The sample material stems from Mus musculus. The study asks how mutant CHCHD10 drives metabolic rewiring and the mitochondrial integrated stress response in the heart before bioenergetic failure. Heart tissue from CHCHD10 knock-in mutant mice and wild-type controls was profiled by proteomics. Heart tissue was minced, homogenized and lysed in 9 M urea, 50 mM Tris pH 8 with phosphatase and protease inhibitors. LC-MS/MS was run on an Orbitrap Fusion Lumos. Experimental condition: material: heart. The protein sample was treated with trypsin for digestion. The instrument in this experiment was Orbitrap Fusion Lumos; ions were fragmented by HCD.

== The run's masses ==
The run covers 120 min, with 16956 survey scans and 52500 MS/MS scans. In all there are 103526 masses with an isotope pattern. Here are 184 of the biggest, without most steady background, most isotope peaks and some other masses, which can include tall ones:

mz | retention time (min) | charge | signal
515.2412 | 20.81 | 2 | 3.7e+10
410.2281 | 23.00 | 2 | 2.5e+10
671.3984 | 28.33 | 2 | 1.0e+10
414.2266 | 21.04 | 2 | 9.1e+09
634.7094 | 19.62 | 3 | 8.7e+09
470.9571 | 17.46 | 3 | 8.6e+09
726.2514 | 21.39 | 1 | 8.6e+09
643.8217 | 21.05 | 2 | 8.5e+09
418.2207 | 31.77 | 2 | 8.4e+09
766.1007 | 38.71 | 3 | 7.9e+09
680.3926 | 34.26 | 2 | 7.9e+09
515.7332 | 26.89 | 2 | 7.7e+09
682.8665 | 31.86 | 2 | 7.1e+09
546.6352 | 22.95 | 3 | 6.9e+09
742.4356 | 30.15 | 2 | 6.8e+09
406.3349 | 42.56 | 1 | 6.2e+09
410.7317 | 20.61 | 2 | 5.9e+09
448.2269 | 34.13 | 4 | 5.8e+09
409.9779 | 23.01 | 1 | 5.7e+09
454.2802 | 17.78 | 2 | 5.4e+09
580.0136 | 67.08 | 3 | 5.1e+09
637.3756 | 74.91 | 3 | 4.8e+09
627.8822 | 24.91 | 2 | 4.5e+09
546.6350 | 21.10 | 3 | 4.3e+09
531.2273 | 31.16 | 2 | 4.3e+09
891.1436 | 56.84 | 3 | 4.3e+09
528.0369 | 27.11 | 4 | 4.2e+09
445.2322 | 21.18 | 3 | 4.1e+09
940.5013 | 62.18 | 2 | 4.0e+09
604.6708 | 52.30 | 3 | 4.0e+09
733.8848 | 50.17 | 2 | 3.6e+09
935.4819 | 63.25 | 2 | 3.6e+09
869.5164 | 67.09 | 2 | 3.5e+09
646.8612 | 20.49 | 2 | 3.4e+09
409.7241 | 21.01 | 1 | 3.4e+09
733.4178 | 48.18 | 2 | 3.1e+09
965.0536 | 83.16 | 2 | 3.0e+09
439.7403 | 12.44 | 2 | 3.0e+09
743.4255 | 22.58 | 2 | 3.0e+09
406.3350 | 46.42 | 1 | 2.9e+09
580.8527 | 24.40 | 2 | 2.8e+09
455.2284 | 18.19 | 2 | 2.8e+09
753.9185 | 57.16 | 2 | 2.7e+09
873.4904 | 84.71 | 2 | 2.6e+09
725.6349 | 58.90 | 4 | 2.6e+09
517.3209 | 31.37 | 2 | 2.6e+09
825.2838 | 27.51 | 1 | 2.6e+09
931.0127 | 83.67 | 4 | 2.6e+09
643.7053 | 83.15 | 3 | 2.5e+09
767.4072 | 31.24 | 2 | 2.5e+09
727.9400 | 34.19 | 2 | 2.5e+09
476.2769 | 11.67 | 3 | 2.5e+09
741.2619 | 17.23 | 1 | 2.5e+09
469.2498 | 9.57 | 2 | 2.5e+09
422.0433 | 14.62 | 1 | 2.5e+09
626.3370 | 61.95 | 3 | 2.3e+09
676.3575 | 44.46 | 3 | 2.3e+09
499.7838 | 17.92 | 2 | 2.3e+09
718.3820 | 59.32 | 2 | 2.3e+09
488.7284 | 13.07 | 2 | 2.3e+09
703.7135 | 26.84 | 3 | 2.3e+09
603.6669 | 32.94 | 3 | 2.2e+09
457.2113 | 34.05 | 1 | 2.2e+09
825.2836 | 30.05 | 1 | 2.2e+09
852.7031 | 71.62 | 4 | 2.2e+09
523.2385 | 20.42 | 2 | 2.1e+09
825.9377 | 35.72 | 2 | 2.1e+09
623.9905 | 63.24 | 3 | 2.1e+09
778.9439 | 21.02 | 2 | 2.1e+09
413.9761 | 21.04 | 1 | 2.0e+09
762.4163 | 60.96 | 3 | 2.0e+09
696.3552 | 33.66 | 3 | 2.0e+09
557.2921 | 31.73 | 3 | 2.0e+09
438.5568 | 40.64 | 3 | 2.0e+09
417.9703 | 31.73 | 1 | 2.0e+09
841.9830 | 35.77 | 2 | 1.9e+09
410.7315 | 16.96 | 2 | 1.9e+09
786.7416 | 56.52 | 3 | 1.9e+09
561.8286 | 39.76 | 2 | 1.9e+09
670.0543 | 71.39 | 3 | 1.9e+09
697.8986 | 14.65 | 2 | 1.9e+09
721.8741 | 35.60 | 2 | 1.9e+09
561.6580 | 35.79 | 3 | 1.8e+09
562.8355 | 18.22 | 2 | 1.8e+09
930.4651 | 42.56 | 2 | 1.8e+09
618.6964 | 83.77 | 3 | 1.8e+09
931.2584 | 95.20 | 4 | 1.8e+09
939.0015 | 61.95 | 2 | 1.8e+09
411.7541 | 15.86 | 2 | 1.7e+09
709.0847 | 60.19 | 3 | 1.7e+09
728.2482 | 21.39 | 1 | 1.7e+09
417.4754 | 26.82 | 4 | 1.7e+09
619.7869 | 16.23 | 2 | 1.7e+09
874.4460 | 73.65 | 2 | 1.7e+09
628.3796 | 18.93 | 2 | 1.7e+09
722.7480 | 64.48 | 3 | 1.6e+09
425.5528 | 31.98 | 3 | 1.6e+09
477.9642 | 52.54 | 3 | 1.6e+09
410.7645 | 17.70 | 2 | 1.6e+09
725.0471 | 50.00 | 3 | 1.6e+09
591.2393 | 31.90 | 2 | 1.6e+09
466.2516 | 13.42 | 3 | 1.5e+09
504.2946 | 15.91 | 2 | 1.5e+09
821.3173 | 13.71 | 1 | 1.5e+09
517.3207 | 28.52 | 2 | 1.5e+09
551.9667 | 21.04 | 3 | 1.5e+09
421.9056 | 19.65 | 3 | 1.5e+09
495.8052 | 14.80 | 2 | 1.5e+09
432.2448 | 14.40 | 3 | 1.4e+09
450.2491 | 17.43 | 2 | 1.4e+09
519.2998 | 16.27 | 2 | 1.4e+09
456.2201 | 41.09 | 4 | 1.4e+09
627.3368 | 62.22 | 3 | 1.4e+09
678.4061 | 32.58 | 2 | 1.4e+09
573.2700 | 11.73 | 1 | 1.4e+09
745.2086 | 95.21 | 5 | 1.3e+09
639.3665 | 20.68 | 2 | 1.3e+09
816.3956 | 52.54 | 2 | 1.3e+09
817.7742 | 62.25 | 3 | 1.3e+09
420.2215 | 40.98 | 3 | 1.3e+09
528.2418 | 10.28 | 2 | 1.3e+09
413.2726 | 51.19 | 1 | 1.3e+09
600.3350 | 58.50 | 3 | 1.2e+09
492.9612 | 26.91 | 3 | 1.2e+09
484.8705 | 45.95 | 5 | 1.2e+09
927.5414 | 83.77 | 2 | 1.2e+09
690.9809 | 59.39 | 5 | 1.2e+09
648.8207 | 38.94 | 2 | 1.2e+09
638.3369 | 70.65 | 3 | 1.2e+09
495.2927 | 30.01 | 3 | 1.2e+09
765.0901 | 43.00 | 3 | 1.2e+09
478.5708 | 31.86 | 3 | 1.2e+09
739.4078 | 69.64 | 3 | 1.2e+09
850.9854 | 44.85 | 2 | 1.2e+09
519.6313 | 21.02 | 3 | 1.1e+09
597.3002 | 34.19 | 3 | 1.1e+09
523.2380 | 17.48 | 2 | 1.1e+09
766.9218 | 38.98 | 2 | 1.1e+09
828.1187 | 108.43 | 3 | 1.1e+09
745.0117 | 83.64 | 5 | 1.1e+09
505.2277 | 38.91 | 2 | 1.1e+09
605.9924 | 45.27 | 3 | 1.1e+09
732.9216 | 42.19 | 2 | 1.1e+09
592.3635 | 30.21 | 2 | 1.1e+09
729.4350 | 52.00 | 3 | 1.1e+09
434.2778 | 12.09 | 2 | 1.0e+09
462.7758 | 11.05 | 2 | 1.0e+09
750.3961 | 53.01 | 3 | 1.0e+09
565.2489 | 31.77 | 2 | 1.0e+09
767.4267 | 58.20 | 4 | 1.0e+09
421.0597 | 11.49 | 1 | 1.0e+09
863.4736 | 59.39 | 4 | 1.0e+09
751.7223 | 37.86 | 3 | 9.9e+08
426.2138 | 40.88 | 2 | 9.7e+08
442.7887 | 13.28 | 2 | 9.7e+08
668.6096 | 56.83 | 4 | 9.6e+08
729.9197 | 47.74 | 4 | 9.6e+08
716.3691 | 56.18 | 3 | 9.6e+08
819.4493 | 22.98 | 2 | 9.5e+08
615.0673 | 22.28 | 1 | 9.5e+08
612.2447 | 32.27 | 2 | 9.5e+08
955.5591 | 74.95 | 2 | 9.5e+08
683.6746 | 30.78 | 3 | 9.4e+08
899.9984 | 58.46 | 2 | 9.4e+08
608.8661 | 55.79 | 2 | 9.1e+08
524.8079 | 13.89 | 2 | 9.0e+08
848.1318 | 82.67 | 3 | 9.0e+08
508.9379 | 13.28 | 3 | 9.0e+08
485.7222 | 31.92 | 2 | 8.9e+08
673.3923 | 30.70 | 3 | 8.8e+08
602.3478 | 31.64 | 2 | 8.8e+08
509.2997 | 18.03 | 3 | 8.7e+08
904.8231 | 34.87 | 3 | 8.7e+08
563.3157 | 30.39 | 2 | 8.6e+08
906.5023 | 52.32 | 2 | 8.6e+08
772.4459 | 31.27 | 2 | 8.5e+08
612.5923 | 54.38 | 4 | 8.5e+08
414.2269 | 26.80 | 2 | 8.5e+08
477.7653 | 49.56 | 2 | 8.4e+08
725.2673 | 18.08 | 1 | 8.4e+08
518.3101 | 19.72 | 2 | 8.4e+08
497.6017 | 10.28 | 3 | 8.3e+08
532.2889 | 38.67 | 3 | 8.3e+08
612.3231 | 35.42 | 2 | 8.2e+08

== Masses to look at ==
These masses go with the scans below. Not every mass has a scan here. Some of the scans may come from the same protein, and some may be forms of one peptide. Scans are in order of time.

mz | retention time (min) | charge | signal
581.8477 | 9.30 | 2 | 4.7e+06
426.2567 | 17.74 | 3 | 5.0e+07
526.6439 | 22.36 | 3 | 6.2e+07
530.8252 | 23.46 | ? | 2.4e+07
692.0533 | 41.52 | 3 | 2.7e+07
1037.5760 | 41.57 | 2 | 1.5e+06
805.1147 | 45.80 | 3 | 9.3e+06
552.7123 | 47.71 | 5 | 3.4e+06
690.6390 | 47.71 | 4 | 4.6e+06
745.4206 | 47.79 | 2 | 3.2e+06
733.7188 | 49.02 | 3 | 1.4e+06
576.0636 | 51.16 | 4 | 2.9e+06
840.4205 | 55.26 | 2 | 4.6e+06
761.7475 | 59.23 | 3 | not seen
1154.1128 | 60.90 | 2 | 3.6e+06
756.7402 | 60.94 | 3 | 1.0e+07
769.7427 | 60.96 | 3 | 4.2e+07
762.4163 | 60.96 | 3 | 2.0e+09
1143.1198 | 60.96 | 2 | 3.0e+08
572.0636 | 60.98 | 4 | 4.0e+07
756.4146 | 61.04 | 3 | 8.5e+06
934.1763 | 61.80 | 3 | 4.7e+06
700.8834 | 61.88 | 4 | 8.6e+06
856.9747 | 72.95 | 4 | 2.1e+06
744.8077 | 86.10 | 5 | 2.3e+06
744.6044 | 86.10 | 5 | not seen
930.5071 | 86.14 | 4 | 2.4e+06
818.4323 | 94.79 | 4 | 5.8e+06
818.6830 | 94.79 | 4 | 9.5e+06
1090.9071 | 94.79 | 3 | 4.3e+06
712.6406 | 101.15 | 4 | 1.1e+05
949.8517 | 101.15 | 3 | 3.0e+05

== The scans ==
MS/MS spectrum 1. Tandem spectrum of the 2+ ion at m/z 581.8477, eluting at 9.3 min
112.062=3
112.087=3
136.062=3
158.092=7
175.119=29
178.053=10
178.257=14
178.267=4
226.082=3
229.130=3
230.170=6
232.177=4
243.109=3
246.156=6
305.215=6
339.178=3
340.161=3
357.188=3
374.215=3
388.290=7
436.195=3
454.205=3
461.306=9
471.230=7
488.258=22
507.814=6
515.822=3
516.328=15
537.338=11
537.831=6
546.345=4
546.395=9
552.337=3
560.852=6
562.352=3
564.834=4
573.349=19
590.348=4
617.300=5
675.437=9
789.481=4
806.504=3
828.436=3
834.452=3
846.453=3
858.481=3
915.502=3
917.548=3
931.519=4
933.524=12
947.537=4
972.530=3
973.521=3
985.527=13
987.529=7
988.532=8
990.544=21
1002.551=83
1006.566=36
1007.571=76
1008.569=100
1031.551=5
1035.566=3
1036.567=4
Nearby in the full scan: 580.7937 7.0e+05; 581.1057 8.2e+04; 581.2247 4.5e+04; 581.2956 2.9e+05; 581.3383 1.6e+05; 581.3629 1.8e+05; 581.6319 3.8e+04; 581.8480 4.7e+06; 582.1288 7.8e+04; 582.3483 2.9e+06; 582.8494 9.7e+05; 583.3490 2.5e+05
Possible peptides:
1) LK(+304.21)ENQAR, 99%
Source protein: Myosin-6 (Myh6, Q02566)
Fragment matches:
175.119  y1 +R
246.156  y2 +A
374.215  y3 +Q
488.258  y4 +N
617.300  y5 +E
546.395  b2 +LK(+304.21)
675.437  b3 +E
789.481  b4 +N
158.092  y1-NH3
229.130  y2-NH3
357.188  y3-NH3
471.230  y4-NH3
112.087  imm. R-NH3
305.215  intact tag

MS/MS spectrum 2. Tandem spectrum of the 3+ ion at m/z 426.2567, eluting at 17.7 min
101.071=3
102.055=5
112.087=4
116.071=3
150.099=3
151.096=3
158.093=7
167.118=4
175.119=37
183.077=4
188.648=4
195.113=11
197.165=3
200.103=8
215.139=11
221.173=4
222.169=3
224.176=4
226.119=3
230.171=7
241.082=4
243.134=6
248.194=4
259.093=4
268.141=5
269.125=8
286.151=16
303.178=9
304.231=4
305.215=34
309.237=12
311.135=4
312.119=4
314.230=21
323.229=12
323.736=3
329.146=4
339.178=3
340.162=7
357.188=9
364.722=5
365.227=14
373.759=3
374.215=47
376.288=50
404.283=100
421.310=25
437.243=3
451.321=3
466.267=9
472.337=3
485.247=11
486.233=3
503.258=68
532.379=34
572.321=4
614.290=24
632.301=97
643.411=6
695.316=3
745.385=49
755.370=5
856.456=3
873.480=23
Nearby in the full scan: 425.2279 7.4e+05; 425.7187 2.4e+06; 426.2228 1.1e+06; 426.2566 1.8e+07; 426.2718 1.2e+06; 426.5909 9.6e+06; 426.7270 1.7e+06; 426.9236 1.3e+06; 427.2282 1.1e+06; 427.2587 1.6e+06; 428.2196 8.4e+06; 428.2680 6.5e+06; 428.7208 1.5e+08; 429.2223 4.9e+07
Possible peptides:
1) VK(+304.21)LEEAQR, 99%
Source protein: Myosin-6 (Myh6, Q02566)
Fragment matches:
175.119  y1 +R
303.178  y2 +Q
374.215  y3 +A
503.258  y4 +E
632.301  y5 +E
745.385  y6 +L
532.379  b2 +VK(+304.21)
158.093  y1-NH3
286.151  y2-NH3
357.188  y3-NH3
485.247  y4-H2O
486.233  y4-NH3
614.290  y5-H2O
314.230  b3-H2O^2
200.103  AQ internal
215.139  LE-CO internal
241.082  EE-H2O internal
243.134  LE internal
259.093  EE internal
311.135  EAQ-H2O internal
329.146  EAQ internal
101.071  imm. Q
102.055  imm. E
112.087  imm. R-NH3
305.215  intact tag

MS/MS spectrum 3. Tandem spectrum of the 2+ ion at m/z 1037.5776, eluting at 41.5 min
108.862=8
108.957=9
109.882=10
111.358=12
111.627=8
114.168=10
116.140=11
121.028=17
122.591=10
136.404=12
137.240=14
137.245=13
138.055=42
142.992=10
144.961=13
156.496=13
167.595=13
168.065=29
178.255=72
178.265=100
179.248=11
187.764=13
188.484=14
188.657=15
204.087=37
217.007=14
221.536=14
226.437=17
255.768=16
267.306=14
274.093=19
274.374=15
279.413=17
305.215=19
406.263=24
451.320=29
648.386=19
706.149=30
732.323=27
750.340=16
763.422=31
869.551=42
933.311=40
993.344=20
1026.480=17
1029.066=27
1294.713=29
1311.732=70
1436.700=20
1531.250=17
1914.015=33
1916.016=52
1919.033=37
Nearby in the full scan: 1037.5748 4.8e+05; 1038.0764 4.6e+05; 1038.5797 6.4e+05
Possible peptides:
1) (+304.21)-TLEDQANEYRVK(+304.21), 90%
Source protein: Myosin-6 (Myh6, Q02566)
Fragment matches:
451.320  y1 +K(+304.21)
869.551  y4 +YRV
1311.732  y8
406.263  b1 +(+304.21)-T
648.386  b3 +LE
763.422  b4 +D
1294.713  y8-NH3
1029.066  p-NH3^2
305.215  intact tag

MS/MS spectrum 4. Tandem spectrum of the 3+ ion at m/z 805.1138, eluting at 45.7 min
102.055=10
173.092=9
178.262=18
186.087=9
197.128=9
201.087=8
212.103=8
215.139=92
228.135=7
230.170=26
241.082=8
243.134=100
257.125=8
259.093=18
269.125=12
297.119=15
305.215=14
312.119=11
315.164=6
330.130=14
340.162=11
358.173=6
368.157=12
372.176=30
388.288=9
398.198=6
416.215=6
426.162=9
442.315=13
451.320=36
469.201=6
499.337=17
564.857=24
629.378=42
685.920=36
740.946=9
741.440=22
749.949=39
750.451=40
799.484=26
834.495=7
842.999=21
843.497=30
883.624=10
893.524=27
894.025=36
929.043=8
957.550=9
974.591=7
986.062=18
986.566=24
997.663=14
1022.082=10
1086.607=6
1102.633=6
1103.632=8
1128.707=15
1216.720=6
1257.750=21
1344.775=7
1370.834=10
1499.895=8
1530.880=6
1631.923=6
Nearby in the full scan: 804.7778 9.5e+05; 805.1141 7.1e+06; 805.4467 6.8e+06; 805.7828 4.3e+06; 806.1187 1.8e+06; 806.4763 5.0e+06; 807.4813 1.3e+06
Possible peptides:
1) LEEAGGATSVQIEMNK(+304.21)K(+304.21), 99%
Source protein: Myosin-6 (Myh6, Q02566) (or a close relative)
Fragment matches:
451.320  y1 +K(+304.21)
883.624  y2 +K(+304.21)
442.315  y2^2
997.663  y3 +N
499.337  y3^2
1128.707  y4 +M
564.857  y4^2
1257.750  y5 +E
629.378  y5^2
1370.834  y6 +I
685.920  y6^2
749.949  y7^2 +Q
799.484  y8^2 +V
842.999  y9^2 +S
893.524  y10^2 +T
929.043  y11^2 +A
957.550  y12^2 +G
986.062  y13^2 +G
243.134  b2 +LE
372.176  b3 +E
740.946  y7-H2O^2
741.440  y7-NH3^2
834.495  y9-NH3^2
215.139  a2
173.092  AT internal
186.087  AGG internal
201.087  EA internal
228.135  VQ internal
241.082  EE-H2O internal
257.125  AGGA internal
259.093  EE internal
312.119  EEA-H2O internal
315.164  SVQ internal
330.130  EEA internal
416.215  TSVQ internal
102.055  imm. E
305.215  intact tag
750.451  y7^2+i
843.497  y9^2+i
894.025  y10^2+i
986.566  y13^2+i

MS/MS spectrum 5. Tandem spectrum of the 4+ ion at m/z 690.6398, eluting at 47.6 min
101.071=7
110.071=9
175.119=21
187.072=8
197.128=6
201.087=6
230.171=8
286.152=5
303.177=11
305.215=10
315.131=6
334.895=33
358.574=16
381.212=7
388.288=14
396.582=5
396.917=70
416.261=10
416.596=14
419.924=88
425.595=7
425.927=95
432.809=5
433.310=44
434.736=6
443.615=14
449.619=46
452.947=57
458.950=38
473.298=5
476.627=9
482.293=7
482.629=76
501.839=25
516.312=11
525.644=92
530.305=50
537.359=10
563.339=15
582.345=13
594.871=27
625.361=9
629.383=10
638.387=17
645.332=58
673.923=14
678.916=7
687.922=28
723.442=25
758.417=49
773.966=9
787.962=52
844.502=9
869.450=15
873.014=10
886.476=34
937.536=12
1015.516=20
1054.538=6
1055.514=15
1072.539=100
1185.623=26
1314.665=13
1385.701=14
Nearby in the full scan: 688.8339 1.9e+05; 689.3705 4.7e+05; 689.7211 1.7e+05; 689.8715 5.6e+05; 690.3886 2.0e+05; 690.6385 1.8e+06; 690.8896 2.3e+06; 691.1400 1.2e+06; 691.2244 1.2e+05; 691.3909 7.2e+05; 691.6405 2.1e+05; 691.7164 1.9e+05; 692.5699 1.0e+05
Possible peptides:
1) (+304.21)-KK(+304.21)HADSVAELGEQIDNLQR, 90%
2) K(+304.21)K(+304.21)HADSVAELGEQIDNLQR, 5%
Source protein: Myosin-6 (Myh6, Q02566) (or a close relative)
Fragment matches for the leading candidate:
175.119  y1 +R
303.177  y2 +Q
416.261  y3 +L
530.305  y4 +N
645.332  y5 +D
758.417  y6 +I
886.476  y7 +Q
1015.516  y8 +E
1072.539  y9 +G
1185.623  y10 +L
1314.665  y11 +E
1385.701  y12 +A
433.310  b1 +(+304.21)-K
501.839  b3^2 +K(+304.21)H
334.895  b3^3
537.359  b4^2 +A
358.574  b4^3
594.871  b5^2 +D
396.917  b5^3
638.387  b6^2 +S
425.927  b6^3
687.922  b7^2 +V
458.950  b7^3
723.442  b8^2 +A
482.629  b8^3
787.962  b9^2 +E
525.644  b9^3
844.502  b10^2 +L
563.339  b10^3
873.014  b11^2 +G
582.345  b11^3
937.536  b12^2 +E
625.361  b12^3
286.152  y2-NH3
869.450  y7-NH3
434.736  y7-H2O^2
1055.514  y9-NH3
629.383  b6-H2O^2
678.916  b7-H2O^2
187.072  AD internal
201.087  AE internal
315.131  GEQ internal
101.071  imm. Q
110.071  imm. H
305.215  intact tag

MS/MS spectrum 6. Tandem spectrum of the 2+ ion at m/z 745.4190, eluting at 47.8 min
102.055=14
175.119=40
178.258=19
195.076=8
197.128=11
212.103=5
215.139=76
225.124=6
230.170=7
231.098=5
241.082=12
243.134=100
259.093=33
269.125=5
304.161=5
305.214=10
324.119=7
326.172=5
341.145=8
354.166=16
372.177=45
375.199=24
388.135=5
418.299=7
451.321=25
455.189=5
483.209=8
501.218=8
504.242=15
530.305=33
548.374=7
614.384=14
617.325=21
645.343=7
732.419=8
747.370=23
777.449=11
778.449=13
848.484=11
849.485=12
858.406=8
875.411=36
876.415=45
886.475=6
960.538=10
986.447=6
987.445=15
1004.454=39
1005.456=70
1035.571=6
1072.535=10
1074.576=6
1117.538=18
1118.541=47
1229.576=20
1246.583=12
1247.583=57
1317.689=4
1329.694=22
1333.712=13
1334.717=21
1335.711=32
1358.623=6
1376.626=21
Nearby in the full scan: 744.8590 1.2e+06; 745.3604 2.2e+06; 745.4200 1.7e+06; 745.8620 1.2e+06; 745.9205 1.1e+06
Relative to scan 5, the neutral mass is about 1269.71 Da lighter. The peaks in common include that scan's y1, y4, y7 and y9.
Possible peptides:
1) (+304.21)-LGEQIDNLQR, 90%
Source protein: Myosin-6 (Myh6, Q02566) (or a close relative)
Fragment matches:
175.119  y1 +R
530.305  y4 +NLQ
886.475  y7 +QID
1072.535  y9 +GE
418.299  b1 +(+304.21)-L
732.419  b4 +GEQ
960.538  b6 +ID
1074.576  b7 +N
102.055  imm. E
305.214  intact tag

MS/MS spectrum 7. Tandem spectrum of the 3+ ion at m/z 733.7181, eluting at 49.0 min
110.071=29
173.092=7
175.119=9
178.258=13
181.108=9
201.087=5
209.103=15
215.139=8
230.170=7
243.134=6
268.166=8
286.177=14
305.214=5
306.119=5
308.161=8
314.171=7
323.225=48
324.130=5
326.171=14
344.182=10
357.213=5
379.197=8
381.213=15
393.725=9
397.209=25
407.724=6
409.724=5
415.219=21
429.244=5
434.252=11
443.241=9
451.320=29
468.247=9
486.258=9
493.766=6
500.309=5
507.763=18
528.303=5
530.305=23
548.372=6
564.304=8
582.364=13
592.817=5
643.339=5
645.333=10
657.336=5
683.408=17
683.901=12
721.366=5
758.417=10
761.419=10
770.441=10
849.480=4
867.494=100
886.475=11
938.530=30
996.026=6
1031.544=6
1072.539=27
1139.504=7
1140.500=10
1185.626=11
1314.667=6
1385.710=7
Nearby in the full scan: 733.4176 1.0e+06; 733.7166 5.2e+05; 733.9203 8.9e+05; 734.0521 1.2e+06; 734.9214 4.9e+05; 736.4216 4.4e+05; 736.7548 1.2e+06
Against scan 5, the neutral mass is about 560.40 Da lighter. Recurring here: scan 5's y4, y5, y6, y7, y9, y10, y11 and y12. Moved by the same mass, divided by the ion's charge: scan 5's b7^2 to 407.724 (b5^2 here), b8^2 to 443.241 (b6^2 here), b9^2 to 507.763 (b7^2 here), b10^2 to 564.304 (b8^2 here), b11^2 to 592.817 (b9^2 here).
Possible peptides:
1) (+304.21)-HADSVAELGEQIDNLQR, 99%
Source protein: Myosin-6 (Myh6, Q02566) (or a close relative)
Fragment matches:
175.119  y1 +R
530.305  y4 +NLQ
645.333  y5 +D
758.417  y6 +I
886.475  y7 +Q
1072.539  y9 +GE
1185.626  y10 +L
1314.667  y11 +E
1385.710  y12 +A
407.724  b5^2
443.241  b6^2 +A
507.763  b7^2 +E
564.304  b8^2 +L
592.817  b9^2 +G
657.336  b10^2 +E
721.366  b11^2 +Q
314.171  AEL internal
110.071  imm. H
305.214  intact tag

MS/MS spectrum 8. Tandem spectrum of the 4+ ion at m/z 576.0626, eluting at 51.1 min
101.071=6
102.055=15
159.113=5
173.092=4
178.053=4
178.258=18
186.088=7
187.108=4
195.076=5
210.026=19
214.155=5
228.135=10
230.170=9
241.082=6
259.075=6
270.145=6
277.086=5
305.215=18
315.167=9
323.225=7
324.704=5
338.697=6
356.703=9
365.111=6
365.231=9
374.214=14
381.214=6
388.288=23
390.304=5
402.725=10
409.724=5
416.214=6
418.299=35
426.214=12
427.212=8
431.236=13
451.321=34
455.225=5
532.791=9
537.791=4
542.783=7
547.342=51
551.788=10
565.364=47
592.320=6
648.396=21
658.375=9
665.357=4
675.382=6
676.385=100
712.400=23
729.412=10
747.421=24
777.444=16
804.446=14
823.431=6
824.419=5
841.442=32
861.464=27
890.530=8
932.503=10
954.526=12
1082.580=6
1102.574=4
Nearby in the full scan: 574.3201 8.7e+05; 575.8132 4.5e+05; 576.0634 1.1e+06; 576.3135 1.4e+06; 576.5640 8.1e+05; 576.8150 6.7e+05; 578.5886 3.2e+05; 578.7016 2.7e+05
Possible peptides:
1) (+304.21)-LEEAGGATSVQIEM(+15.99)NK(+304.21), 99%
Source protein: Myosin-6 (Myh6, Q02566) (or a close relative)
Fragment matches:
451.321  y1 +K(+304.21)
565.364  y2 +N
712.400  y3 +M(+15.99)
356.703  y3^2
841.442  y4 +E
954.526  y5 +I
1082.580  y6 +Q
418.299  b1 +(+304.21)-L
547.342  b2 +E
676.385  b3 +E
747.421  b4 +A
804.446  b5 +G
861.464  b6 +G
932.503  b7 +A
324.704  y3-CH4SO^2
777.444  y4-CH4SO
823.431  y4-H2O
824.419  y4-NH3
890.530  y5-CH4SO
532.791  y6-H2O^2
658.375  b3-H2O
729.412  b4-H2O
1102.574  b9-H2O
390.304  a1
648.396  a3
159.113  SV-CO internal
173.092  AT internal
186.088  AGG internal
187.108  SV internal
228.135  VQ internal
259.075  EM(+15.99)-H2O internal
277.086  EM(+15.99) internal
315.167  SVQ internal
416.214  TSVQ internal
101.071  imm. Q
102.055  imm. E
305.215  intact tag

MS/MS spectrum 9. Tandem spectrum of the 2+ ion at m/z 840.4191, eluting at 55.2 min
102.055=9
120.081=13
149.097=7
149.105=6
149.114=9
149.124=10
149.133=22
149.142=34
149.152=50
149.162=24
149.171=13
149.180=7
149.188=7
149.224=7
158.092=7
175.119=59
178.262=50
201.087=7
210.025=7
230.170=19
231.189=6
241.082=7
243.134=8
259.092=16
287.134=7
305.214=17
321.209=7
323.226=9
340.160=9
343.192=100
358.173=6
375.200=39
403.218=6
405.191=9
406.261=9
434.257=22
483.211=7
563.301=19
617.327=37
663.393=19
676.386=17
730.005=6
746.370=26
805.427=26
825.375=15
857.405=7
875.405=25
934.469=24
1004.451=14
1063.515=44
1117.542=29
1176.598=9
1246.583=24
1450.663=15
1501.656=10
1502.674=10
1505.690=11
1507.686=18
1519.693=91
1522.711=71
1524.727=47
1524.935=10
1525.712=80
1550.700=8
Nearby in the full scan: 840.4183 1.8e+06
Possible peptides:
1) (+304.21)-EELEEELEAER, 50%
2) (+304.21)-EELEEEIEAER, 50%
Source protein: Myosin-6 (Myh6, Q02566) (or a close relative)
Fragment matches for the leading candidate:
175.119  y1 +R
375.200  y3 +AE
617.327  y5 +LE
746.370  y6 +E
875.405  y7 +E
1004.451  y8 +E
1117.542  y9 +L
1246.583  y10 +E
434.257  b1 +(+304.21)-E
563.301  b2 +E
676.386  b3 +L
805.427  b4 +E
934.469  b5 +E
1063.515  b6 +E
1176.598  b7 +L
158.092  y1-NH3
287.134  y2-NH3
358.173  y3-NH3
857.405  y7-H2O
406.261  a1
102.055  imm. E
305.214  intact tag

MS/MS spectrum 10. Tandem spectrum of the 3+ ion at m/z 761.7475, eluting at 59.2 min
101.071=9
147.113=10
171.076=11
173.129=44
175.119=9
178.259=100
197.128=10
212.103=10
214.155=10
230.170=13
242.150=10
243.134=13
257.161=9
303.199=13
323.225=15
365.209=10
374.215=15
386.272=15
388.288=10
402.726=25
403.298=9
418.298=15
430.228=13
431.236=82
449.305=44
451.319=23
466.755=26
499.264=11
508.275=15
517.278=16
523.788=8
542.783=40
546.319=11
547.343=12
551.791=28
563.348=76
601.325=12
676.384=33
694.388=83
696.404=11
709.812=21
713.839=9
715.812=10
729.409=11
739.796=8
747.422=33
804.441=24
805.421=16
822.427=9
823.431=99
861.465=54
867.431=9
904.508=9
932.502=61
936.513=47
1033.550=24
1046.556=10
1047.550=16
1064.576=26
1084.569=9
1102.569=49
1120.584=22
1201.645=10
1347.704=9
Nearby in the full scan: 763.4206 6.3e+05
Relative to scan 8, the neutral mass is about 18.00 Da lighter. Shared peaks include that scan's b1, b2, b3, b4, b5, b6, b7 and y1. Shifted by that mass: scan 8's y4 to 823.431, y5 to 936.513, y6 to 1064.576.
Possible peptides:
1) (+304.21)-LEEAGGATSVQIE(-18.01)M(+15.99)NK(+304.21), 60%
Source protein: Myosin-6 (Myh6, Q02566) (or a close relative), if the peptide is right
Fragment matches:
451.319  y1 +K(+304.21)
823.431  y4 +E(-18.01)M(+15.99)N
936.513  y5 +I
1064.576  y6 +Q
418.298  b1 +(+304.21)-L
547.343  b2 +E
676.384  b3 +E
747.422  b4 +A
804.441  b5 +G
861.465  b6 +G
932.502  b7 +A
1033.550  b8 +T
1120.584  b9 +S
1347.704  b11 +VQ
694.388  y3-H2O
805.421  y4-H2O
1046.556  y6-H2O
1047.550  y6-NH3
523.788  y6-H2O^2
729.409  b4-H2O
1102.569  b9-H2O
1201.645  b10-H2O
904.508  a7
101.071  imm. Q

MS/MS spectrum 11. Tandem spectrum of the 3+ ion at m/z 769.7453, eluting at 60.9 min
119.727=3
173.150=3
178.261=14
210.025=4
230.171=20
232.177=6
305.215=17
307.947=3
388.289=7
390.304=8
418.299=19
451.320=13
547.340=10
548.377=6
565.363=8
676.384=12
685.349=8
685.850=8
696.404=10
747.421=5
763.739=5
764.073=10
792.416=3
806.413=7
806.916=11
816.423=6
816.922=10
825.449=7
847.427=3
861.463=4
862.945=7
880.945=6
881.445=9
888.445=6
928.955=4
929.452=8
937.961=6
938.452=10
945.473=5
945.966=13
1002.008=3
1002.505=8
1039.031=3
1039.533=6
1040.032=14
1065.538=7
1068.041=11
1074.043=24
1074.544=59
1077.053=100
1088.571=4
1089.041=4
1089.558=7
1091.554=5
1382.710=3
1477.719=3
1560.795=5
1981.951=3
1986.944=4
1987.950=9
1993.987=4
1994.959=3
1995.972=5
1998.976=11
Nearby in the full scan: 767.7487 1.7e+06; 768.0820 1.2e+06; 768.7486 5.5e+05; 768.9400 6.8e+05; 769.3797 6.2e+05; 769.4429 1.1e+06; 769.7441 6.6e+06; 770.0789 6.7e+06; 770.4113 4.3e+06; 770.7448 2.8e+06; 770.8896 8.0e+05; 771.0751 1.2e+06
Compared with scan 8, this peptide measures about 5.99 Da heavier. Recurring here: scan 8's b1, b2, b3, b4, b6, y1 and y2. Moved by the same mass: that scan's y4 to 847.427, y6 to 1088.571.
Possible peptides:
1) (+304.21)-LEEAGGATSVQIEMNK(+304.21) with a sodium ion in place of a proton (+21.982 Da) (unlocalised), 90%
Source protein: Myosin-6 (Myh6, Q02566) (or a close relative)
Fragment matches:
451.320  y1 +K(+304.21)
565.363  y2 +N
696.404  y3 +M
847.427  y4 +E(+21.98)
1088.571  y6 +QI
1560.795  y12
816.423  y13^2 +A
880.945  y14^2 +E
945.473  y15^2 +E
418.299  b1 +(+304.21)-L
547.340  b2 +E
676.384  b3 +E
747.421  b4 +A
861.463  b6 +GG
390.304  a1
763.739  p-H2O^3
764.073  p-NH3^3
305.215  intact tag
816.922  y13^2+i
881.445  y14^2+i

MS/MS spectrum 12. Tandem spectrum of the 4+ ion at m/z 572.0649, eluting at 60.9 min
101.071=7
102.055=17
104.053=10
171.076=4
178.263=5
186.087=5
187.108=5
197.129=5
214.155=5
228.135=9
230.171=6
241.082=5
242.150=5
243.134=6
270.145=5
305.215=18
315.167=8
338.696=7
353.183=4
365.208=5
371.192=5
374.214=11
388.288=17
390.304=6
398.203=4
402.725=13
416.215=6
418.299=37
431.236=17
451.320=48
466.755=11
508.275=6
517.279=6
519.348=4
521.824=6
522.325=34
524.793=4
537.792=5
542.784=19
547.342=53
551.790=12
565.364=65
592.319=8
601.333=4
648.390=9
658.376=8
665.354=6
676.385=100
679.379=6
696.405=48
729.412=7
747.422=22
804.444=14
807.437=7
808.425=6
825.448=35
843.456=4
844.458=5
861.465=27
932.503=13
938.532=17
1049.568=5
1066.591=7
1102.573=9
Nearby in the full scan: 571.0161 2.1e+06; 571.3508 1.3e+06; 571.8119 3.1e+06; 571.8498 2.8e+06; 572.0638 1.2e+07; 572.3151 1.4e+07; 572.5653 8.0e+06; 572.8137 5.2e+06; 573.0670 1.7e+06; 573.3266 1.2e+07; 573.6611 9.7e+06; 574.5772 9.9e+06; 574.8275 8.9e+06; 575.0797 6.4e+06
Compared with scan 8, the neutral mass is about 15.99 Da lighter. Shared peaks include that scan's b2, b3, b4, b5, b6, b7, y1 and y2. Moved by the same mass: that scan's y3 to 696.405, y4 to 825.448, y5 to 938.532, y6 to 1066.591.
Possible peptides:
1) (+304.21)-LEEAGGATSVQIEMNK(+304.21), 99%
Source protein: Myosin-6 (Myh6, Q02566) (or a close relative)
Fragment matches:
451.320  y1 +K(+304.21)
565.364  y2 +N
696.405  y3 +M
825.448  y4 +E
938.532  y5 +I
1066.591  y6 +Q
418.299  b1 +(+304.21)-L
547.342  b2 +E
676.385  b3 +E
747.422  b4 +A
804.444  b5 +G
861.465  b6 +G
932.503  b7 +A
679.379  y3-NH3
807.437  y4-H2O
808.425  y4-NH3
1049.568  y6-NH3
524.793  y6-H2O^2
658.376  b3-H2O
729.412  b4-H2O
843.456  b6-H2O
1102.573  b9-H2O
390.304  a1
519.348  a2
648.390  a3
186.087  AGG internal
187.108  SV internal
214.155  QI-CO internal
228.135  VQ internal
242.150  QI internal
243.134  IE internal
315.167  SVQ internal
353.183  QIE-H2O internal
371.192  QIE internal
416.215  TSVQ internal
101.071  imm. Q
102.055  imm. E
104.053  imm. M
305.215  intact tag
844.458  b6-H2O+i

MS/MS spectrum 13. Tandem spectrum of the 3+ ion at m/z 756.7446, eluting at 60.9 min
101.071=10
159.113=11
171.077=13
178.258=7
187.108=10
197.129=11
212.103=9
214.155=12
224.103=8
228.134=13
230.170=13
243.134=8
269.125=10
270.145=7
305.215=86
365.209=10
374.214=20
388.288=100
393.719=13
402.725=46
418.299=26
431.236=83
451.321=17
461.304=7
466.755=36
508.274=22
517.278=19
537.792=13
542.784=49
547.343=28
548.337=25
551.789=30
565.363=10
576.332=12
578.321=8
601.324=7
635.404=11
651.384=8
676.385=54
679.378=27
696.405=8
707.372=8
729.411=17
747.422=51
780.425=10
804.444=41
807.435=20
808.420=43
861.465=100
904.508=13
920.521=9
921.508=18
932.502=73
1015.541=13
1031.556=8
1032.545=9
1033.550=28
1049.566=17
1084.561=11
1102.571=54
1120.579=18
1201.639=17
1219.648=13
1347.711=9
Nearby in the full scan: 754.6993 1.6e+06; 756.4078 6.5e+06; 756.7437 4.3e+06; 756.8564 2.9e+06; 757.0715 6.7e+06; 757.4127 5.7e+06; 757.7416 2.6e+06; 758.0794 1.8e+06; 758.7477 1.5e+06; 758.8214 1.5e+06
Possible peptides: unknown

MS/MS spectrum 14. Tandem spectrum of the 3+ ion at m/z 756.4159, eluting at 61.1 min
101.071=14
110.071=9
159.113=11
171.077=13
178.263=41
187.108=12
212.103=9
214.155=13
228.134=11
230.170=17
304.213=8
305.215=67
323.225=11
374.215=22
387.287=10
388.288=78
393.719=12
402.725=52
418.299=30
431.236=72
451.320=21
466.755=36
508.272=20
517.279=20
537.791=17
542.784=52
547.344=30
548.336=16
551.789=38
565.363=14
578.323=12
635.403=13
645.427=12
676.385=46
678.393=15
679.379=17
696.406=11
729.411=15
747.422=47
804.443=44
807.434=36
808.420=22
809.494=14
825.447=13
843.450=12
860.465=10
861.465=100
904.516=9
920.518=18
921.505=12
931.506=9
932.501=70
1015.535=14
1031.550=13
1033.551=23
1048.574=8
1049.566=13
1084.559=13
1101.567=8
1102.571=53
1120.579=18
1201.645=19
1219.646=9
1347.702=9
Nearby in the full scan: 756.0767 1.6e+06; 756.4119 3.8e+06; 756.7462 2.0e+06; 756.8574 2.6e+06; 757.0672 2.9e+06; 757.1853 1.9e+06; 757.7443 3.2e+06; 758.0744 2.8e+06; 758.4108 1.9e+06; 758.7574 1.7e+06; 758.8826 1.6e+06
Compared with scan 12, this peptide measures about 18.00 Da lighter. Recurring here: that scan's b3, b4, b5, b6, b7, y1, y2 and y3. Shifted by that mass: scan 12's y4 to 807.434, y5 to 920.518, y6 to 1048.574.
Possible peptides:
1) (+304.21)-LEEAGGATSVQIE(-18.01)MNK(+304.21), 65%
2) (+304.21)-LEEAGGATS(-18.01)VQIEMNK(+304.21), 20%
Source protein: Myosin-6 (Myh6, Q02566) (or a close relative), if the peptide is right
Fragment matches for the leading candidate:
451.320  y1 +K(+304.21)
565.363  y2 +N
696.406  y3 +M
807.434  y4 +E(-18.01)
920.518  y5 +I
1048.574  y6 +Q
418.299  b1 +(+304.21)-L
547.344  b2 +E
676.385  b3 +E
747.422  b4 +A
804.443  b5 +G
861.465  b6 +G
932.501  b7 +A
1033.551  b8 +T
1120.579  b9 +S
1219.646  b10 +V
1347.702  b11 +Q
548.336  y2-NH3
678.393  y3-H2O
679.379  y3-NH3
1031.550  y6-NH3
729.411  b4-H2O
843.450  b6-H2O
1015.535  b8-H2O
1102.571  b9-H2O
1201.645  b10-H2O
159.113  SV-CO internal
187.108  SV internal
228.134  VQ internal
101.071  imm. Q
305.215  intact tag

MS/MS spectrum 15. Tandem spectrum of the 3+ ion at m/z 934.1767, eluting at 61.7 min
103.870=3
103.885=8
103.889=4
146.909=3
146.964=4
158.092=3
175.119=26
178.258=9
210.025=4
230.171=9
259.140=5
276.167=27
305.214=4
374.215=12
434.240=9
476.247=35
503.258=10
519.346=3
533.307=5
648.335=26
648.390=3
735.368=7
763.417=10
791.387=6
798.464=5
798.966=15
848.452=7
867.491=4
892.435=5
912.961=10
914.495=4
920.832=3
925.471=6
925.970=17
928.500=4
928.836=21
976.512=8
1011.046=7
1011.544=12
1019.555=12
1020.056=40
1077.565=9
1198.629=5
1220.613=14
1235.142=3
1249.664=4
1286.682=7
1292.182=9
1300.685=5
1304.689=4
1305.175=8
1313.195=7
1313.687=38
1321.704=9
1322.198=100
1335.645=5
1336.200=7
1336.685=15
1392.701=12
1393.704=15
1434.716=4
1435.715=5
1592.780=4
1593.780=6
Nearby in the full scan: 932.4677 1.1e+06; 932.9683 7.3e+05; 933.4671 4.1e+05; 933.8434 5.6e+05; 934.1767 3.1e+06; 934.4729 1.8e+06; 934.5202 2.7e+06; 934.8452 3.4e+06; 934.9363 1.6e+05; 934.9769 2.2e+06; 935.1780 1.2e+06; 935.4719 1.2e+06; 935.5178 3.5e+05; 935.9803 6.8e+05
Relative to scan 2, the neutral mass is about 1523.76 Da heavier. Recurring here: that scan's y1, y3 and y4.
Possible peptides:
1) (+304.21)-TLEDQANEYRVK(+304.21)LEEAQR, 90%
Source protein: Myosin-6 (Myh6, Q02566)
Fragment matches:
175.119  y1 +R
374.215  y3 +AQ
503.258  y4 +E
798.464  y10^2
1019.555  y14^2
519.346  b2 +(+304.21)-TL
648.390  b3 +E
763.417  b4 +D
1249.664  b16^2
158.092  y1-NH3
1011.046  y14-NH3^2
1020.056  b12-NH3^2
1304.689  b17-H2O^2
928.500  p-NH3^3
305.214  intact tag
1011.544  y14-NH3^2+i

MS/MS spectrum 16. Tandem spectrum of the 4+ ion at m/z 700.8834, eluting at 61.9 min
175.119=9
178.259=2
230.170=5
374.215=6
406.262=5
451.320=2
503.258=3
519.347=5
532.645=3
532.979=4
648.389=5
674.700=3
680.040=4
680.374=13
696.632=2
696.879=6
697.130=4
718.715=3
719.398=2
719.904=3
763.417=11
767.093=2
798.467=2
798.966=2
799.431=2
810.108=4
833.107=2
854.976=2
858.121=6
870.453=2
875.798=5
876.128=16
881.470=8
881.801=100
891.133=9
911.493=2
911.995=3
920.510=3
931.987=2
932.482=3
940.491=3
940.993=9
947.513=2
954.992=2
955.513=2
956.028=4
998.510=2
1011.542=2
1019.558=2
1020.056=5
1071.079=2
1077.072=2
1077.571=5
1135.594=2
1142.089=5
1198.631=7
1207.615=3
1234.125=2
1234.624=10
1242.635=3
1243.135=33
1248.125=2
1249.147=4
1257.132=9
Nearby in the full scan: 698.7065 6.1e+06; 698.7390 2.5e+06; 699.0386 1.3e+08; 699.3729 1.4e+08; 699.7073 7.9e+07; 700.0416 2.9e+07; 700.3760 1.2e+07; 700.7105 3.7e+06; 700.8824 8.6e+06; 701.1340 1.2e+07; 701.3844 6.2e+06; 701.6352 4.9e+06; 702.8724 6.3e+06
Same neutral mass as scan 15, in a different charge state and at about the same time. Recurring here: that scan's b2, b3, b4, y1, y3, y4, y10^2 and y14^2.
Possible peptides:
1) (+304.21)-TLEDQANEYRVK(+304.21)LEEAQR, 99%
Source protein: Myosin-6 (Myh6, Q02566)
Fragment matches:
175.119  y1 +R
374.215  y3 +AQ
503.258  y4 +E
798.467  y10^2
532.645  y10^3
1019.558  y14^2
680.040  y14^3
1077.072  y15^2 +D
406.262  b1 +(+304.21)-T
519.347  b2 +L
648.389  b3 +E
763.417  b4 +D
911.493  y12-NH3^2
1020.056  b12-NH3^2
696.632  p-NH3^4
532.979  y10^3+i
696.879  p-NH3^4+i
697.130  p-NH3^4+2i
798.966  y10^2+i
911.995  y12-NH3^2+i
1077.571  y15^2+i

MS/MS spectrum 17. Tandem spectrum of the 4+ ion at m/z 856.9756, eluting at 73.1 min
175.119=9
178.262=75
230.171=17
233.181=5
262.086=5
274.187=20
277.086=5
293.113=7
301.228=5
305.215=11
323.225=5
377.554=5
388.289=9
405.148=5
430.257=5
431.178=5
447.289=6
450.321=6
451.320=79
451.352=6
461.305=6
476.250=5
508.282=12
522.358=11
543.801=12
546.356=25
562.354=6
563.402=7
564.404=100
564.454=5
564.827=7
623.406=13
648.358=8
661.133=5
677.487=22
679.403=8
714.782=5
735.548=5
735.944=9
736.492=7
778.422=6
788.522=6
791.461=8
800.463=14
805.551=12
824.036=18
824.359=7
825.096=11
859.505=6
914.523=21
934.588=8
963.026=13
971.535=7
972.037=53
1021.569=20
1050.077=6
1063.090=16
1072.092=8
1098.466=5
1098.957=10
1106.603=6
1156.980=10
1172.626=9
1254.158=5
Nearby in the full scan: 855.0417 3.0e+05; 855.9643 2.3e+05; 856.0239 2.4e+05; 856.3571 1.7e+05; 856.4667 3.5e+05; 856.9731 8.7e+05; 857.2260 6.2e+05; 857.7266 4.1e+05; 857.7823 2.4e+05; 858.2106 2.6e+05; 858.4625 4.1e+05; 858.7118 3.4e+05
Possible peptides:
1) EK(+304.21)SEFK(+304.21)LELDDVTSNM(+15.99)EQIIK(+304.21), 98%
Source protein: Myosin-6 (Myh6, Q02566) (or a close relative)
Fragment matches:
451.320  y1 +K(+304.21)
564.404  y2 +I
677.487  y3 +I
805.551  y4 +Q
934.588  y5 +E
562.354  b2 +EK(+304.21)
778.422  b4 +SE
679.403  b6^2 +FK(+304.21)
735.944  b7^2 +L
800.463  b8^2 +E
914.523  b10^2 +LD
972.037  b11^2 +D
648.358  b11^3
1021.569  b12^2 +V
1072.092  b13^2 +T
1172.626  b15^2 +SN
788.522  y4-NH3
791.461  b8-H2O^2
963.026  b11-H2O^2
1063.090  b13-H2O^2
1106.603  b14-H2O^2
262.086  NM(+15.99) internal
277.086  M(+15.99)E internal
431.178  DDVT internal
305.215  intact tag

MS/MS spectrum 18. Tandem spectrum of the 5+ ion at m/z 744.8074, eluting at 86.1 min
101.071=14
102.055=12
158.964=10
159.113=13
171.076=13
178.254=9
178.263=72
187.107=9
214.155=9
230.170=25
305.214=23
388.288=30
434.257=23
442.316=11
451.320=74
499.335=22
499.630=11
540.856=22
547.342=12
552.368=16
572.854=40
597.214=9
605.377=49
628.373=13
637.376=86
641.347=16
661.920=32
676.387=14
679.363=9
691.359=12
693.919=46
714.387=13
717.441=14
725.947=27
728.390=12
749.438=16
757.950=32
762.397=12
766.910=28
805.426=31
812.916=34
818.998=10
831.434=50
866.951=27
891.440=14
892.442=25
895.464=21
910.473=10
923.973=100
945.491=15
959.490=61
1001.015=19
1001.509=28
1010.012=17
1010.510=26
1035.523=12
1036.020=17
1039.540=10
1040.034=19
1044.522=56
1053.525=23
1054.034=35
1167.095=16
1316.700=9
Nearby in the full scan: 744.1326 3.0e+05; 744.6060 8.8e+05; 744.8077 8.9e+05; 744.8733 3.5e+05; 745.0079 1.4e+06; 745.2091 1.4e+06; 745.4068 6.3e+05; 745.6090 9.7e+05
Possible peptides:
1) (+304.21)-ELEEISERLEEAGGATSVQIEM(+15.99)NK(+304.21)K(+304.21) via the M+1 peak, 99%
Source protein: Myosin-6 (Myh6, Q02566) (or a close relative)
Fragment matches:
451.320  y1 +K(+304.21)
442.316  y2^2 +K(+304.21)
499.335  y3^2 +N
572.854  y4^2 +M(+15.99)
637.376  y5^2 +E
693.919  y6^2 +I
757.950  y7^2 +Q
434.257  b1 +(+304.21)-E
547.342  b2 +L
676.387  b3 +E
805.426  b4 +E
766.910  b10^2
831.434  b11^2 +E
866.951  b12^2 +A
895.464  b13^2 +G
923.973  b14^2 +G
959.490  b15^2 +A
1010.012  b16^2 +T
1053.525  b17^2 +S
1167.095  b19^2 +VQ
540.856  y4-CH4SO^2
605.377  y5-CH4SO^2
628.373  y5-H2O^2
661.920  y6-CH4SO^2
725.947  y7-CH4SO^2
749.438  y7-NH3^2
1001.015  b16-H2O^2
1001.509  b16-NH3^2
1044.522  b17-H2O^2
159.113  SV-CO internal
187.107  SV internal
101.071  imm. Q
102.055  imm. E
305.214  intact tag
1010.510  b16^2+i
1054.034  b17^2+i

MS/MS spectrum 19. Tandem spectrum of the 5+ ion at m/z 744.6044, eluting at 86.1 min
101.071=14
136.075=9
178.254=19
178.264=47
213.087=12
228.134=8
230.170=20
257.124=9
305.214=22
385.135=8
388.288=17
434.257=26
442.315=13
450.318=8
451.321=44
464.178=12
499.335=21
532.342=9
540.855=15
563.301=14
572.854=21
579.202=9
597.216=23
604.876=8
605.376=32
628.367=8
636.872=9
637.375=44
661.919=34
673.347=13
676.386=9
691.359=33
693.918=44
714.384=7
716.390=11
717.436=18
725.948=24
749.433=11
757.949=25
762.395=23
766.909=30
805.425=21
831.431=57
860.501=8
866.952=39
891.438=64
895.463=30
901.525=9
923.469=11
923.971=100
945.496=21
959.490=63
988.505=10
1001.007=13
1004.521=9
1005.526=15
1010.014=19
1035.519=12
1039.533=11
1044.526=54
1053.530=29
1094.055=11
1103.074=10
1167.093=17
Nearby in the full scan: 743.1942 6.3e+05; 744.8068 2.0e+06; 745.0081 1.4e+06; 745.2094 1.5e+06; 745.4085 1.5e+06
Relative to scan 4, this peptide measures about 1305.67 Da heavier. Shared peaks include that scan's y1, y2^2 and y3^2.
Possible peptides:
1) (+304.21)-ELEEISERLEEAGGATSVQIEM(+15.99)NK(+304.21)K(+304.21), 98%
Source protein: Myosin-6 (Myh6, Q02566) (or a close relative)
Fragment matches:
451.321  y1 +K(+304.21)
442.315  y2^2 +K(+304.21)
499.335  y3^2 +N
572.854  y4^2 +M(+15.99)
637.375  y5^2 +E
693.918  y6^2 +I
757.949  y7^2 +Q
901.525  y10^2 +TSV
434.257  b1 +(+304.21)-E
676.386  b3 +LE
805.425  b4 +E
766.909  b10^2
831.431  b11^2 +E
866.952  b12^2 +A
895.463  b13^2 +G
923.971  b14^2 +G
959.490  b15^2 +A
1010.014  b16^2 +T
1053.530  b17^2 +S
1103.074  b18^2 +V
1167.093  b19^2 +Q
540.855  y4-CH4SO^2
605.376  y5-CH4SO^2
628.367  y5-H2O^2
661.919  y6-CH4SO^2
725.948  y7-CH4SO^2
749.433  y7-NH3^2
1001.007  b16-H2O^2
1044.526  b17-H2O^2
1094.055  b18-H2O^2
228.134  VQ internal
257.124  AGGA internal
101.071  imm. Q
305.214  intact tag

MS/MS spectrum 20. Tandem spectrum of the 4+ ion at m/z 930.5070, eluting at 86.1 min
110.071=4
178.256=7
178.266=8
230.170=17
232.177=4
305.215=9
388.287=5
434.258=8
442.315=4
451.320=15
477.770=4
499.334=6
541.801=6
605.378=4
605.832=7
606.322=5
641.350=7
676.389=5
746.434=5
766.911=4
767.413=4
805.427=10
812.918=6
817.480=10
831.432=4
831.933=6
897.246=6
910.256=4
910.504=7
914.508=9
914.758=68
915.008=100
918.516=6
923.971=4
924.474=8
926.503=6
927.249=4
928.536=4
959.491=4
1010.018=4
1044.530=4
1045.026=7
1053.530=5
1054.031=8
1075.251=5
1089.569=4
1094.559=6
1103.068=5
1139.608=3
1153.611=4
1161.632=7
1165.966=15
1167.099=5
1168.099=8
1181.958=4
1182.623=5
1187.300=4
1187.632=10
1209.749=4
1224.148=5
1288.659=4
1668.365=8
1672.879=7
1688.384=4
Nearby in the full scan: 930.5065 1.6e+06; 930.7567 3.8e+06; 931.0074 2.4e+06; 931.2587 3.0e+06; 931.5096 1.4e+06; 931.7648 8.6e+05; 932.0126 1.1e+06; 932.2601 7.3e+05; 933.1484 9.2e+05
The same neutral mass as scan 19, at another charge and at about the same time. Shared peaks include scan 19's b15^2, b16^2, b17^2, b18^2, b19^2, y1, y2^2 and y3^2.
Possible peptides:
1) (+304.21)-ELEEISERLEEAGGATSVQIEM(+15.99)NK(+304.21)K(+304.21), 99%
Source protein: Myosin-6 (Myh6, Q02566) (or a close relative)
Fragment matches:
451.320  y1 +K(+304.21)
442.315  y2^2 +K(+304.21)
499.334  y3^2 +N
434.258  b1 +(+304.21)-E
676.389  b3 +LE
805.427  b4 +E
918.516  b5 +I
766.911  b10^2
831.432  b11^2 +E
923.971  b14^2 +AGG
959.491  b15^2 +A
1010.018  b16^2 +T
1053.530  b17^2 +S
1103.068  b18^2 +V
1167.099  b19^2 +Q
1209.749  y5-CH4SO
928.536  y11-NH3^2
1044.530  b17-H2O^2
1045.026  b17-NH3^2
1094.559  b18-NH3^2
914.508  p-CH4SO^4
305.215  intact tag
767.413  b10^2+i
831.933  b11^2+i
924.474  b14^2+i
1054.031  b17^2+i

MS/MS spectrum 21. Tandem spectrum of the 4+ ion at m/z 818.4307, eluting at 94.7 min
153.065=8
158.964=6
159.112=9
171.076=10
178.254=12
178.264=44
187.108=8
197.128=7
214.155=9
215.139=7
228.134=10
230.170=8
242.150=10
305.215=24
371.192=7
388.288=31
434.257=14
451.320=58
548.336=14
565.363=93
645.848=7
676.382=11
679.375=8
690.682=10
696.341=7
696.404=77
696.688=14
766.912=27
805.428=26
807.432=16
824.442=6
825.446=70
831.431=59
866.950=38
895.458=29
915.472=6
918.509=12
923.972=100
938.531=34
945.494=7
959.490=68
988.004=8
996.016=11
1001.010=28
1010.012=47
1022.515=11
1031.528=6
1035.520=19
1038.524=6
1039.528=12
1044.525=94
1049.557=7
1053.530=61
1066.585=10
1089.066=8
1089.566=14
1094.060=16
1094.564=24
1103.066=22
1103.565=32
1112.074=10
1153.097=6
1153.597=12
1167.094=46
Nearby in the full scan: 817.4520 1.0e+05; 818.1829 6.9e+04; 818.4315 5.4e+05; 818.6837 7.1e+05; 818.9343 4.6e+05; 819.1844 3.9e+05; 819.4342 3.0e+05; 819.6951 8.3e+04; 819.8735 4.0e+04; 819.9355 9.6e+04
Compared with scan 12, this peptide measures about 985.46 Da heavier. Recurring here: scan 12's y1, y2, y3, y4, y5 and y6.
Possible peptides:
1) (+304.21)-ELEEISERLEEAGGATSVQIEMNK(+304.21), 99%
Source protein: Myosin-6 (Myh6, Q02566) (or a close relative)
Fragment matches:
451.320  y1 +K(+304.21)
565.363  y2 +N
696.404  y3 +M
825.446  y4 +E
938.531  y5 +I
1066.585  y6 +Q
434.257  b1 +(+304.21)-E
676.382  b3 +LE
805.428  b4 +E
918.509  b5 +I
645.848  b8^2 +SER
766.912  b10^2 +LE
831.431  b11^2 +E
866.950  b12^2 +A
895.458  b13^2 +G
923.972  b14^2 +G
959.490  b15^2 +A
1010.012  b16^2 +T
1053.530  b17^2 +S
1103.066  b18^2 +V
1167.094  b19^2 +Q
548.336  y2-NH3
679.375  y3-NH3
807.432  y4-H2O
1049.557  y6-NH3
1001.010  b16-H2O^2
1044.525  b17-H2O^2
1094.060  b18-H2O^2
159.112  SV-CO internal
187.108  SV internal
214.155  QI-CO internal
228.134  VQ internal
242.150  QI internal
371.192  QIE internal
305.215  intact tag
1094.564  b18-H2O^2+i
1103.565  b18^2+i

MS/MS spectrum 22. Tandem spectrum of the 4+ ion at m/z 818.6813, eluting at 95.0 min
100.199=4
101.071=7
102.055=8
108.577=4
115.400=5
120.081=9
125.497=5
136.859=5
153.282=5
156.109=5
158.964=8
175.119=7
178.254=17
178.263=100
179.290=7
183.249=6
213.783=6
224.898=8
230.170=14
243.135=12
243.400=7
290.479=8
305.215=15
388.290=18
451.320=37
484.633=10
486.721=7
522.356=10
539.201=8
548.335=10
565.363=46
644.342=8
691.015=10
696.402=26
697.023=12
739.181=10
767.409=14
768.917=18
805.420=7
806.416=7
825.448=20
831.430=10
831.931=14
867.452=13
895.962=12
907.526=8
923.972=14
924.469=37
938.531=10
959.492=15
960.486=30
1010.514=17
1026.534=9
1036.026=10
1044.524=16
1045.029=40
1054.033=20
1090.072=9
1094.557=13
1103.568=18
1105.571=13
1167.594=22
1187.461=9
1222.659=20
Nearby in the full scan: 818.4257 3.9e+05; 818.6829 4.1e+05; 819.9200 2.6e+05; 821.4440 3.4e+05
Possible peptides: none found

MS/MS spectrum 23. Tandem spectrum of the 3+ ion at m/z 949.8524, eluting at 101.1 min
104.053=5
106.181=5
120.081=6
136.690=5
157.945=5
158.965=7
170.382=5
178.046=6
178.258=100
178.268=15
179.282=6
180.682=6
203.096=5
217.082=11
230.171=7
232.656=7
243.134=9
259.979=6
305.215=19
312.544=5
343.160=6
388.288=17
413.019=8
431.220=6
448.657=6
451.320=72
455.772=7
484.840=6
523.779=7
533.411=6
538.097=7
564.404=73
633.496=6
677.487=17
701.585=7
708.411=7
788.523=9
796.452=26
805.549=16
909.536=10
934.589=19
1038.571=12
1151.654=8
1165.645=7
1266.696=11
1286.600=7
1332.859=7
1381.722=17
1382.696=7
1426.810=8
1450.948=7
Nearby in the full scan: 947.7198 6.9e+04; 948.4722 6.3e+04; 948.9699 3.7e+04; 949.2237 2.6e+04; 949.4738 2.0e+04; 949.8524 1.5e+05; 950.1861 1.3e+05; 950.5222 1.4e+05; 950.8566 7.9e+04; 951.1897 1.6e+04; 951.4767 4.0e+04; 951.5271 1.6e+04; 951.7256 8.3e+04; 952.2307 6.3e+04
Against scan 17, this peptide measures about 577.34 Da lighter. Shared peaks include scan 17's y1, y2, y3, y4 and y5.
Possible peptides:
1) SEFK(+304.21)LELDDVTSNMEQIIK(+304.21), 99%
Source protein: Myosin-6 (Myh6, Q02566) (or a close relative)
Fragment matches:
451.320  y1 +K(+304.21)
564.404  y2 +I
677.487  y3 +I
805.549  y4 +Q
934.589  y5 +E
217.082  b2 +SE
796.452  b4 +FK(+304.21)
909.536  b5 +L
1038.571  b6 +E
1151.654  b7 +L
1266.696  b8 +D
1381.722  b9 +D
788.523  y4-NH3
243.134  LE internal
104.053  imm. M
120.081  imm. F
305.215  intact tag

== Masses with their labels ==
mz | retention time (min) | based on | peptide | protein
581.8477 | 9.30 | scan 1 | LK(+304.21)ENQAR | Myh6
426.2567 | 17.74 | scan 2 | VK(+304.21)LEEAQR | Myh6
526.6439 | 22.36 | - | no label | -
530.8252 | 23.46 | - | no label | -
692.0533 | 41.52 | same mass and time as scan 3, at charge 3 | (+304.21)-TLEDQANEYRVK(+304.21) | Myh6
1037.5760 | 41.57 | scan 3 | (+304.21)-TLEDQANEYRVK(+304.21) | Myh6
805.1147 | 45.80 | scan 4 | LEEAGGATSVQIEMNK(+304.21)K(+304.21) | Myh6 (or a close relative)
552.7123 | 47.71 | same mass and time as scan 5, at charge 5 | (+304.21)-KK(+304.21)HADSVAELGEQIDNLQR (site uncertain) | Myh6 (or a close relative)
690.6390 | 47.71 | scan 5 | (+304.21)-KK(+304.21)HADSVAELGEQIDNLQR (site uncertain) | Myh6 (or a close relative)
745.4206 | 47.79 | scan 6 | (+304.21)-LGEQIDNLQR | Myh6 (or a close relative)
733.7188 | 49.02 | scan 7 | (+304.21)-HADSVAELGEQIDNLQR | Myh6 (or a close relative)
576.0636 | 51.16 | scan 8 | (+304.21)-LEEAGGATSVQIEM(+15.99)NK(+304.21) | Myh6 (or a close relative)
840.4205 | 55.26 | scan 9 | (+304.21)-EELEEELEAER (I or L uncertain) | Myh6 (or a close relative)
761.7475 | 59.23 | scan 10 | (+304.21)-LEEAGGATSVQIE(-18.01)M(+15.99)NK(+304.21) (uncertain) | Myh6 (or a close relative), if the peptide is right
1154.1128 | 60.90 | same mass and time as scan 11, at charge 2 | (+304.21)-LEEAGGATSVQIEMNK(+304.21), carrying a sodium ion in place of a proton (+21.982 Da) at an undetermined site | Myh6 (or a close relative)
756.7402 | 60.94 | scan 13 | no label | -
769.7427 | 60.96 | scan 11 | (+304.21)-LEEAGGATSVQIEMNK(+304.21) with a sodium ion in place of a proton (+21.982 Da) (unlocalised) | Myh6 (or a close relative)
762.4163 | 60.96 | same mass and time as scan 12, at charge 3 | (+304.21)-LEEAGGATSVQIEMNK(+304.21) | Myh6 (or a close relative)
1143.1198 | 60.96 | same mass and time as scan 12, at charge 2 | (+304.21)-LEEAGGATSVQIEMNK(+304.21) | Myh6 (or a close relative)
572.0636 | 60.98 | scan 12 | (+304.21)-LEEAGGATSVQIEMNK(+304.21) | Myh6 (or a close relative)
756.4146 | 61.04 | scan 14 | (+304.21)-LEEAGGATSVQIE(-18.01)MNK(+304.21) (uncertain) | Myh6 (or a close relative), if the peptide is right
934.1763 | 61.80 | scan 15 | (+304.21)-TLEDQANEYRVK(+304.21)LEEAQR | Myh6
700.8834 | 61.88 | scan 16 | (+304.21)-TLEDQANEYRVK(+304.21)LEEAQR | Myh6
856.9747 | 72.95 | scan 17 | EK(+304.21)SEFK(+304.21)LELDDVTSNM(+15.99)EQIIK(+304.21) | Myh6 (or a close relative)
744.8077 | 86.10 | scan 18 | (+304.21)-ELEEISERLEEAGGATSVQIEM(+15.99)NK(+304.21)K(+304.21) via the M+1 peak | Myh6 (or a close relative)
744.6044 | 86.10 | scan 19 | (+304.21)-ELEEISERLEEAGGATSVQIEM(+15.99)NK(+304.21)K(+304.21) | Myh6 (or a close relative)
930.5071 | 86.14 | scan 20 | (+304.21)-ELEEISERLEEAGGATSVQIEM(+15.99)NK(+304.21)K(+304.21) | Myh6 (or a close relative)
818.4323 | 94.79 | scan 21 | (+304.21)-ELEEISERLEEAGGATSVQIEMNK(+304.21) | Myh6 (or a close relative)
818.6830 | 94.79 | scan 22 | no label | -
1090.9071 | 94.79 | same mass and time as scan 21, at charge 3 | (+304.21)-ELEEISERLEEAGGATSVQIEMNK(+304.21) | Myh6 (or a close relative)
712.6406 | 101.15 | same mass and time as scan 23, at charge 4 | SEFK(+304.21)LELDDVTSNMEQIIK(+304.21) | Myh6 (or a close relative)
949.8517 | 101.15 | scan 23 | SEFK(+304.21)LELDDVTSNMEQIIK(+304.21) | Myh6 (or a close relative)

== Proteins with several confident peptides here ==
- Scans 1, 2, 3, 4, 5, 6, 7, 8, 9, 11, 12, 15, 16, 17, 18, 19, 20, 21 and 23: 14 peptides of Myosin-6 (Myh6, Q02566). These scans cover residues 1110-1116, 1118-1128, 1144-1168, 1196-1214, 1222-1242 and 1253-1270 of its 1938 residues. 10 of the peptides could also come from a close relative. Scans 10 and 14 may belong here too.